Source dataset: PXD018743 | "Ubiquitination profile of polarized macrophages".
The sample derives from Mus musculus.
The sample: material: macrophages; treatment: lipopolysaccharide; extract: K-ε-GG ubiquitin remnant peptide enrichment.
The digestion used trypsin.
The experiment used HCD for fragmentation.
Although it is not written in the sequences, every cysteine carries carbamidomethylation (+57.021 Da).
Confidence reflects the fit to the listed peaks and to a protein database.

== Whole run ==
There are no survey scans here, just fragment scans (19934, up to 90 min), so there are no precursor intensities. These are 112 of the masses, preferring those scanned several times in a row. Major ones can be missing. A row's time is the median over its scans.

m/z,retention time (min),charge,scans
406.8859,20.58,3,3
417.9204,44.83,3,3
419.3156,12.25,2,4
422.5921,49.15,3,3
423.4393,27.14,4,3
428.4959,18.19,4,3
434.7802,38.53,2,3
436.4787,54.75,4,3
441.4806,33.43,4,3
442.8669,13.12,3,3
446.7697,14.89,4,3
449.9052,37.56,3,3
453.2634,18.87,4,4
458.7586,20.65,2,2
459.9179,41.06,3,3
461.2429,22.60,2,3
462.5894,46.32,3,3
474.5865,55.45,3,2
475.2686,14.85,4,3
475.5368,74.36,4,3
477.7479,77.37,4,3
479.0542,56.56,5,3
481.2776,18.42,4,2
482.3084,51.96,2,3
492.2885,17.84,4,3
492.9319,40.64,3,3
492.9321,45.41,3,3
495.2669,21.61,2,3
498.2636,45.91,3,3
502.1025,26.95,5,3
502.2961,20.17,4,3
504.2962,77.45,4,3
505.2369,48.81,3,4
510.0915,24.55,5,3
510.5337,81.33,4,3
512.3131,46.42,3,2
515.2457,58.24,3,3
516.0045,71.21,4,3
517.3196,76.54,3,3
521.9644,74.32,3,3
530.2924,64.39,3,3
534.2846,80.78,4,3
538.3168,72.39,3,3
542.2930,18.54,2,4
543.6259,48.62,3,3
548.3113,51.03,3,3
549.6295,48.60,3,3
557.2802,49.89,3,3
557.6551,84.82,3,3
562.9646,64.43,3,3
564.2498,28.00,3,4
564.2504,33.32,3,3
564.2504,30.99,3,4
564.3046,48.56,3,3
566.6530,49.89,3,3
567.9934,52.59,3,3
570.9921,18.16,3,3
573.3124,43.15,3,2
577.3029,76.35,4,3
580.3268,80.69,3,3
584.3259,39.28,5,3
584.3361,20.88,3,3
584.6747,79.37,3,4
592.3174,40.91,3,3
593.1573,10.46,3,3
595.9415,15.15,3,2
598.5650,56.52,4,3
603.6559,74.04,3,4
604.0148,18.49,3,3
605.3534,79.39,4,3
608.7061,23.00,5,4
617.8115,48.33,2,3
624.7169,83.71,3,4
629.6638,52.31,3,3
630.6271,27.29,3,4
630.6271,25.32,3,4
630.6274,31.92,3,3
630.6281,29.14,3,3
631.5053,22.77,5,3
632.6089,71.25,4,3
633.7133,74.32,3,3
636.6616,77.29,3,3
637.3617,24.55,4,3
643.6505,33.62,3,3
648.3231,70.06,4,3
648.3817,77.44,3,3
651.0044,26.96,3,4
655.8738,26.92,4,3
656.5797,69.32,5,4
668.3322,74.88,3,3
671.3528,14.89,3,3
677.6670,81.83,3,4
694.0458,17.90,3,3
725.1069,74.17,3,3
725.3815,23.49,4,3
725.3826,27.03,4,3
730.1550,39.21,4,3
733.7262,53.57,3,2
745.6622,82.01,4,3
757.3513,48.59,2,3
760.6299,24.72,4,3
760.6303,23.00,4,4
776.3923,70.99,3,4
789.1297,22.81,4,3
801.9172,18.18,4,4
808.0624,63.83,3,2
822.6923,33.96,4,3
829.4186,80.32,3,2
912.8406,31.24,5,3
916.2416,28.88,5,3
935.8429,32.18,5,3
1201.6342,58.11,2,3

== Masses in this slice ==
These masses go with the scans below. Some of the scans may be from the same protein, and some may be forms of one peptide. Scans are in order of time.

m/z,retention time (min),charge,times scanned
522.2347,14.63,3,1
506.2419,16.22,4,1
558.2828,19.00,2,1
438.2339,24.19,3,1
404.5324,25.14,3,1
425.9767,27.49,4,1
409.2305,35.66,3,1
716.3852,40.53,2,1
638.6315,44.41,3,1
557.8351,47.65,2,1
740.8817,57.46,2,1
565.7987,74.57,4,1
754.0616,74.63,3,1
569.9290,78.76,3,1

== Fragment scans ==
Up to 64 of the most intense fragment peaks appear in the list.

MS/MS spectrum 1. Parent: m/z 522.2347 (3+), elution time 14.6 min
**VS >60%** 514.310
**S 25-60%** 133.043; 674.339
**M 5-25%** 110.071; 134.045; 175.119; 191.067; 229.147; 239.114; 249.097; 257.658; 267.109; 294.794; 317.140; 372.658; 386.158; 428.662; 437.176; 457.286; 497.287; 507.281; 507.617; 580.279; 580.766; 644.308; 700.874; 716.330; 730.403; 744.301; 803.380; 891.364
Match: EHHTEQECPK[GG]R
ID confidence: 0.99
Other contenders: n/a
Source protein: TNF receptor-associated factor 2 (Traf2, P39429)
Fragment matches: 110.071 (imm(H)), 133.043 (imm(C(cam))), 134.045 (imm(C(cam)) isotope), 175.119 (y1), 239.114 (a2), 249.097 (b2-18), 257.658 (y3^2+), 267.109 (b2), 372.658 (b6-18^2+), 386.158 (b3-18), 437.176 (b7-18^2+), 497.287 (y3-17), 514.310 (y3), 674.339 (y4), 744.301 (b6-18), 803.380 (y5), 891.364 (b7)

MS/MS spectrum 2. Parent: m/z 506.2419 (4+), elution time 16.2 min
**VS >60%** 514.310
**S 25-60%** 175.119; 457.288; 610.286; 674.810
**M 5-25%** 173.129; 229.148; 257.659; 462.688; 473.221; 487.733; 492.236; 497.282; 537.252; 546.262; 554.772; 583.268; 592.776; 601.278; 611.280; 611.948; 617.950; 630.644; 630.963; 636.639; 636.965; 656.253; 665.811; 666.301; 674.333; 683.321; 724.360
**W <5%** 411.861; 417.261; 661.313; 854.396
Relative to scan 1, this peptide measures about 457.26 Da heavier. Recurring here: that scan's y1, y3, y3^2+ and y4. Moved by the same mass: that scan's b2 to 724.360 (b6 here).
Match: LSEKEHHTEQECPK[GG]R
ID confidence: 0.99
Other contenders: n/a
Source protein: TNF receptor-associated factor 2 (Traf2, P39429)
Fragment matches: 173.129 (a2), 175.119 (y1), 257.659 (y3^2+), 417.261 (y2), 473.221 (b8-17^2+), 497.282 (y3-17), 514.310 (y3), 537.252 (b9-18^2+), 546.262 (b9^2+), 601.278 (b10-18^2+), 610.286 (b10^2+), 636.965 (y14^3+), 665.811 (b11-18^2+), 666.301 (b11-17^2+), 674.333 (y4), 674.810 (b11^2+), 724.360 (b6)

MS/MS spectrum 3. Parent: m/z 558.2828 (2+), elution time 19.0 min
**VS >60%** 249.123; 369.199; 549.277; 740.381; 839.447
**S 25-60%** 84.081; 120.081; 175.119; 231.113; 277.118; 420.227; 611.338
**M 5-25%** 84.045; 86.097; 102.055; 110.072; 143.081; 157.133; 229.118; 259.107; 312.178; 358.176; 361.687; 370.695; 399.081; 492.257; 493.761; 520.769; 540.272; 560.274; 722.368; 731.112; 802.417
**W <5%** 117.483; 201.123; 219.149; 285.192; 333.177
Match: EFVEK[GG]GHR
ID confidence: 0.99
Other contenders: n/a
Source protein: Tyrosine-protein kinase Fes/Fps (Fes, P16879)
Fragment matches: 84.045 (imm(E-18)), 102.055 (a1), 110.072 (imm(H)), 120.081 (imm(F)), 175.119 (y1), 201.123 (internal VE-28), 229.118 (internal VE), 249.123 (a2), 259.107 (b2-18), 277.118 (b2), 312.178 (y2), 358.176 (b3-18), 361.687 (y5-18^2+), 369.199 (y3), 370.695 (y5^2+), 420.227 (y6^2+), 493.761 (y7^2+), 549.277 (prec-18^2+), 611.338 (y4), 722.368 (y5-18), 740.381 (y5), 839.447 (y6)

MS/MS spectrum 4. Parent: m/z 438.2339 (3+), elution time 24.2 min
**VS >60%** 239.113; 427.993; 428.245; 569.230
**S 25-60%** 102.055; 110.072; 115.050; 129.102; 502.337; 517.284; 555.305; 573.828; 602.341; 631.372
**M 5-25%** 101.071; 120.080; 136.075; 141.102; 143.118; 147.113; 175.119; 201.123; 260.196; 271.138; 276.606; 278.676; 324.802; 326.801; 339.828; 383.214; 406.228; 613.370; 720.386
Match: THSQDIEK[GG]LK
ID confidence: 0.99
Other contenders: n/a
Source protein: Tyrosine-protein kinase Fes/Fps (Fes, P16879)
Fragment matches: 101.071 (imm(Q)), 102.055 (imm(E)), 110.072 (imm(H)), 129.102 (y1-18), 147.113 (y1), 239.113 (b2), 260.196 (y2), 276.606 (b5-17^2+), 502.337 (y3), 569.230 (b5), 613.370 (y4-18), 631.372 (y4)

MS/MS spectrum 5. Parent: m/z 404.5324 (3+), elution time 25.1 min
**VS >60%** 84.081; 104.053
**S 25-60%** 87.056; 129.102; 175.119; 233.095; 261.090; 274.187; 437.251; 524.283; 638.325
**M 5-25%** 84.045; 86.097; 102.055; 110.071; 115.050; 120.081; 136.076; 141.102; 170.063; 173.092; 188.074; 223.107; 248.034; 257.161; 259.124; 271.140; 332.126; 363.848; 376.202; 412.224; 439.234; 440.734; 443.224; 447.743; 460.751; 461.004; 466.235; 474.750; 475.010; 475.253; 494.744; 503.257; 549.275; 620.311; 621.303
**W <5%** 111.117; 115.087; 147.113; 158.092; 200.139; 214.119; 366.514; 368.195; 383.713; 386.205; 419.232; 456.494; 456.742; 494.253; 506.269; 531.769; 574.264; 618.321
Match: MEAK[GG]NSYVR
ID confidence: 0.99
Other contenders: n/a
Source protein: TNF receptor-associated factor 2 (Traf2, P39429)
Fragment matches: 84.045 (imm(E-18)), 87.056 (imm(N)), 102.055 (imm(E)), 104.053 (imm(M)), 136.076 (imm(Y)), 158.092 (y1-17), 175.119 (y1), 233.095 (a2), 257.161 (y2-17), 261.090 (b2), 274.187 (y2), 332.126 (b3), 437.251 (y3), 440.734 (y6^2+), 443.224 (internal EAK[GG]), 506.269 (y4-18), 524.283 (y4), 531.769 (y8-18^2+), 574.264 (b4), 620.311 (y5-18), 621.303 (y5-17), 638.325 (y5)

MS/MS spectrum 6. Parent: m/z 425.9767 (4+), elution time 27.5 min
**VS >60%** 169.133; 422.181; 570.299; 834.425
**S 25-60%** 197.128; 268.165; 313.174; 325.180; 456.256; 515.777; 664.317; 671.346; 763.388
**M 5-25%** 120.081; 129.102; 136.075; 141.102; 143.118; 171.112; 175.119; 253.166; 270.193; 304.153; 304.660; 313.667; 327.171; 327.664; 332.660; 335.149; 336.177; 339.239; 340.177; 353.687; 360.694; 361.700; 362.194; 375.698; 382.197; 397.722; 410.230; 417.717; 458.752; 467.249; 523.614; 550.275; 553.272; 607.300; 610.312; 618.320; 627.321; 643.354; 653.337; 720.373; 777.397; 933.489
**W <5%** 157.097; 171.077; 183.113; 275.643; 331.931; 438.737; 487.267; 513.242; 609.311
Match: LRADNTPVAVK[GG]SCR
ID confidence: 0.99
Other contenders: n/a
Source protein: Tyrosine-protein kinase Fes/Fps (Fes, P16879)
Fragment matches: 143.118 (internal VA-28), 169.133 (internal PV-28), 171.112 (internal VA), 175.119 (y1), 197.128 (internal PV), 253.166 (b2-17), 268.165 (internal PVA), 270.193 (b2), 327.171 (b6-18^2+), 327.664 (b6-17^2+), 332.660 (y4^2+), 335.149 (y2), 336.177 (b6^2+), 375.698 (b7-18^2+), 382.197 (y5^2+), 417.717 (y6^2+), 422.181 (y3), 456.256 (b4), 467.249 (y7^2+), 515.777 (y8^2+), 553.272 (b5-17), 570.299 (b5), 643.354 (a6), 653.337 (b6-18), 664.317 (y4), 671.346 (b6), 763.388 (y5), 834.425 (y6), 933.489 (y7)

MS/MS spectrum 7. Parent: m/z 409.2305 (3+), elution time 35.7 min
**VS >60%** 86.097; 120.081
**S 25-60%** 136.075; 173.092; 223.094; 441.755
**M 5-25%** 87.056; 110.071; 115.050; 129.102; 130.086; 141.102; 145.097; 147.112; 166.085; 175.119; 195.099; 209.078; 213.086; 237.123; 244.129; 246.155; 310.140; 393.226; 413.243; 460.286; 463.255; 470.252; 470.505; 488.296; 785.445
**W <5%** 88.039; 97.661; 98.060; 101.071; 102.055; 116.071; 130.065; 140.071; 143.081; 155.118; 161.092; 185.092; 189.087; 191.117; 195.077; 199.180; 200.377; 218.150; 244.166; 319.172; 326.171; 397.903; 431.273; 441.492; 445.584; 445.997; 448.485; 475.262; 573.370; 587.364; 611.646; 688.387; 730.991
Match: ETLPPDLK[GG]AK
ID confidence: 0.99
Other contenders: n/a
Source protein: Tyrosine-protein kinase Fes/Fps (Fes, P16879)
Fragment matches: 86.097 (imm(L/I)), 88.039 (imm(D)), 102.055 (a1), 129.102 (y1-18), 130.086 (y1-17), 147.112 (y1), 213.086 (b2-18), 218.150 (y2), 310.140 (internal PPD), 326.171 (b3-18), 393.226 (y6^2+), 441.755 (y7^2+), 460.286 (y3), 573.370 (y4), 688.387 (y5), 785.445 (y6)

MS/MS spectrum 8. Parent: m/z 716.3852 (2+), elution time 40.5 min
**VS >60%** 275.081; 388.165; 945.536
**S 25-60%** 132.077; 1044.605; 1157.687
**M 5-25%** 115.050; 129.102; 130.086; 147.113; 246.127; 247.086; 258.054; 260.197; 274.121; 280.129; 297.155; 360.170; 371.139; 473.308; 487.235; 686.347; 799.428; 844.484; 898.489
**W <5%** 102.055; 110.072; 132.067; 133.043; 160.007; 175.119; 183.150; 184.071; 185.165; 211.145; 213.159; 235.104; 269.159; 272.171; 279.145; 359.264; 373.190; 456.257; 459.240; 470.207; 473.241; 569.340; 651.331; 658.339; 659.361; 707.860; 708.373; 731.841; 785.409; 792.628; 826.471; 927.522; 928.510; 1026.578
Match: NCLVTEK[GG]NVLK
ID confidence: 0.99
Other contenders: n/a
Source protein: Tyrosine-protein kinase Fes/Fps (Fes, P16879)
Fragment matches: 102.055 (imm(E)), 129.102 (y1-18), 130.086 (y1-17), 133.043 (imm(C(cam))), 147.113 (y1), 185.165 (internal LV-28), 213.159 (internal LV), 246.127 (internal CL-28), 247.086 (a2), 258.054 (b2-17), 260.197 (y2), 274.121 (internal CL), 275.081 (b2), 359.264 (y3), 360.170 (a3), 371.139 (b3-17), 373.190 (internal CLV), 388.165 (b3), 456.257 (internal K[GG]NV), 459.240 (a4), 470.207 (b4-17), 473.308 (y4), 487.235 (b4), 569.340 (internal K[GG]NVL), 659.361 (y10^2+), 826.471 (y6-18), 844.484 (y6), 927.522 (y7-18), 928.510 (y7-17), 945.536 (y7), 1044.605 (y8), 1157.687 (y9)

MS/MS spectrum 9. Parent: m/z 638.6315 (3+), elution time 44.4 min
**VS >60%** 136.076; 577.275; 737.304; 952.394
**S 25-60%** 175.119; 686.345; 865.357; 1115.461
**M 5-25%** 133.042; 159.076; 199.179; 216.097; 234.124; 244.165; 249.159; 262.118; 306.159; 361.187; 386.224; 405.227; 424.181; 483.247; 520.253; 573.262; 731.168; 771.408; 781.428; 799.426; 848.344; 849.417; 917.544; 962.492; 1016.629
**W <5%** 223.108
Match: TGDGK[GG]ILYSQCGDVMR
ID confidence: 0.99
Other contenders: n/a
Source protein: Myosin light polypeptide 6 (Myl6, Q60605)
Fragment matches: 133.042 (imm(C(cam))), 136.076 (imm(Y)), 159.076 (b2), 175.119 (y1), 216.097 (internal SQ), 306.159 (y2), 405.227 (y3), 424.181 (y7-18^2+), 520.253 (y4), 573.262 (b5), 577.275 (y5), 686.345 (b6), 737.304 (y6), 799.426 (b7), 848.344 (y7-17), 865.357 (y7), 952.394 (y8), 962.492 (b8), 1115.461 (y9)

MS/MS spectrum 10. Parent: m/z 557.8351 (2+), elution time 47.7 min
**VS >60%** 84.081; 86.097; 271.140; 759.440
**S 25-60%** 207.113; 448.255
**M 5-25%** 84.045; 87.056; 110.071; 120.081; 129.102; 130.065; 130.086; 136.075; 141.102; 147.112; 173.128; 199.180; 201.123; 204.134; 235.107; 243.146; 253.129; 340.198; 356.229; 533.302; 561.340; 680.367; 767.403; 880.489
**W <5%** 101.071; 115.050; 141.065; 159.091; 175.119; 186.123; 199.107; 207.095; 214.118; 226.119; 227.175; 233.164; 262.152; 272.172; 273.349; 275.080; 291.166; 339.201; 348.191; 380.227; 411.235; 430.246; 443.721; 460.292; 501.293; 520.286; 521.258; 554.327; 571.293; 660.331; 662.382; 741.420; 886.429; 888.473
Match: IK[GG]PTLPFGK
ID confidence: 0.98
Other contenders: n/a
Source protein: Hematopoietic prostaglandin D synthase (Hpgds, Q9JHF7)
Fragment matches: 84.081 (imm(K-17)), 86.097 (imm(L/I)), 120.081 (imm(F)), 129.102 (y1-18), 130.086 (y1-17), 147.112 (y1), 186.123 (y2-18), 204.134 (y2), 339.201 (b2-17), 356.229 (b2), 380.227 (y7^2+), 430.246 (y4-18), 448.255 (y4), 501.293 (y8^2+), 554.327 (b4), 561.340 (y5), 662.382 (y6), 759.440 (y7)

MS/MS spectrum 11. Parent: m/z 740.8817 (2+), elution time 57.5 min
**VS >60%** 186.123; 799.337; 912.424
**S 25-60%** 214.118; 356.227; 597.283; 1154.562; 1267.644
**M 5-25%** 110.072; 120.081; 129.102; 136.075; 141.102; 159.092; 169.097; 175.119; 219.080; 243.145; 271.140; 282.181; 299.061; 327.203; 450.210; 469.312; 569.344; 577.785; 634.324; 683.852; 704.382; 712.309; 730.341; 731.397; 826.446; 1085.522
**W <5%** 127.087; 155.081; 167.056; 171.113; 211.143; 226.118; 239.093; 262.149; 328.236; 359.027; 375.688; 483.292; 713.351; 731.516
Match: NVLK[GG]ISDFGMSR
ID confidence: 0.99
Other contenders: n/a
Source protein: Tyrosine-protein kinase Fes/Fps (Fes, P16879)
Fragment matches: 120.081 (imm(F)), 175.119 (y1), 186.123 (a2), 214.118 (b2), 219.080 (internal MS), 262.149 (y2), 327.203 (b3), 328.236 (internal LK[GG]-28), 356.227 (internal LK[GG]), 450.210 (y4), 469.312 (internal LK[GG]I), 569.344 (b4), 577.785 (y9^2+), 597.283 (y5), 634.324 (y10^2+), 712.309 (y6), 799.337 (y7), 912.424 (y8), 1154.562 (y9), 1267.644 (y10)

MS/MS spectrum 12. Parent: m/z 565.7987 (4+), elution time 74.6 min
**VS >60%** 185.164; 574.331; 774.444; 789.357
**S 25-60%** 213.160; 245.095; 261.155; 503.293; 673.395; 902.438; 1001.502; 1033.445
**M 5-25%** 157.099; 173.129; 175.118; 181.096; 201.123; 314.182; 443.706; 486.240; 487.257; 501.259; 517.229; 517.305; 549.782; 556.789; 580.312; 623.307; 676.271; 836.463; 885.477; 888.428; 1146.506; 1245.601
Match: VLDFEHFLPM[Oxidation]LQTVAK[GG]NK
ID confidence: 0.99
Other contenders: n/a
Source protein: Myosin light polypeptide 6 (Myl6, Q60605)
Fragment matches: 173.129 (internal TV-28), 185.164 (a2), 201.123 (internal TV), 213.160 (b2), 245.095 (internal PM[Oxidation]), 261.155 (y2), 314.182 (internal AK[GG]), 486.240 (internal PM[Oxidation]LQ), 501.259 (b8^2+), 503.293 (y3), 549.782 (b9^2+), 574.331 (y4), 623.307 (b10^2+), 673.395 (y5), 774.444 (y6), 885.477 (y7-17), 888.428 (b7), 1001.502 (b8), 1245.601 (b10)

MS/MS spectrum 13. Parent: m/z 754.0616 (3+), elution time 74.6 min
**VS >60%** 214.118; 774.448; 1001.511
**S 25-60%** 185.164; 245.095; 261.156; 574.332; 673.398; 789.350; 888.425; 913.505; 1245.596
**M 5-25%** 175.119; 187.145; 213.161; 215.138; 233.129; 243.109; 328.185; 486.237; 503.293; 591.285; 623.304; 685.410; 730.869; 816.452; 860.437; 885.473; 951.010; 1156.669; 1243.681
The same neutral mass as scan 12, at another charge and at about the same time. Recurring here: that scan's b8, b10, b10^2+, y2, y3, y4, y5 and y6.
Match: VLDFEHFLPM[Oxidation]LQTVAK[GG]NK
ID confidence: 0.99
Other contenders: n/a
Source protein: Myosin light polypeptide 6 (Myl6, Q60605)
Fragment matches: 185.164 (a2), 213.161 (b2), 245.095 (internal PM[Oxidation]), 261.156 (y2), 328.185 (b3), 486.237 (internal PM[Oxidation]LQ), 503.293 (y3), 574.332 (y4), 623.304 (b10^2+), 673.398 (y5), 774.448 (y6), 885.473 (y7-17), 888.425 (b7), 1001.511 (b8), 1245.596 (b10)

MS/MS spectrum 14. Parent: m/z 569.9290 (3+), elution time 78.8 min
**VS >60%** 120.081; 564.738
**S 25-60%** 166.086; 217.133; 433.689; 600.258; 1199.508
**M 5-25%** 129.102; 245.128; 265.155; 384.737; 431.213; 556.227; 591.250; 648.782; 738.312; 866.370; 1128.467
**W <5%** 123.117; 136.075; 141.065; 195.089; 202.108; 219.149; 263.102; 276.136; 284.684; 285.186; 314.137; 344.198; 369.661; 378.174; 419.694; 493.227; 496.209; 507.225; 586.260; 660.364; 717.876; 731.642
Match: not identified

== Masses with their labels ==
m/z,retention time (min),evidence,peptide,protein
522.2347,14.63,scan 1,EHHTEQECPK[GG]R,Traf2
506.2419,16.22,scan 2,LSEKEHHTEQECPK[GG]R,Traf2
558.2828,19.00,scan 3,EFVEK[GG]GHR,Fes
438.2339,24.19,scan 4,THSQDIEK[GG]LK,Fes
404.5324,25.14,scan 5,MEAK[GG]NSYVR,Traf2
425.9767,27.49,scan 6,LRADNTPVAVK[GG]SCR,Fes
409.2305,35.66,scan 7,ETLPPDLK[GG]AK,Fes
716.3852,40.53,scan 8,NCLVTEK[GG]NVLK,Fes
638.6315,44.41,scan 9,TGDGK[GG]ILYSQCGDVMR,Myl6
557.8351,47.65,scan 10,IK[GG]PTLPFGK,Hpgds
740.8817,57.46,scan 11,NVLK[GG]ISDFGMSR,Fes
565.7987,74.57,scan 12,VLDFEHFLPM[Oxidation]LQTVAK[GG]NK,Myl6
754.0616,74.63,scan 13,VLDFEHFLPM[Oxidation]LQTVAK[GG]NK,Myl6
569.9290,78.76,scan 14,unknown,-

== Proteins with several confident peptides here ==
- Scans 1, 2 and 5: 3 peptides of TNF receptor-associated factor 2 (Traf2, P39429). These scans cover residues 145-159 and 478-486 of its 501 residues.
- Scans 3, 4, 6, 7, 8 and 11: 6 peptides of Tyrosine-protein kinase Fes/Fps (Fes, P16879). These scans cover residues 130-139, 580-603, 688-706 and 771-778 of its 822 residues.
- Scans 9, 12 and 13: 2 peptides of Myosin light polypeptide 6 (Myl6, Q60605). These scans cover residues 22-37 and 64-81 of its 151 residues.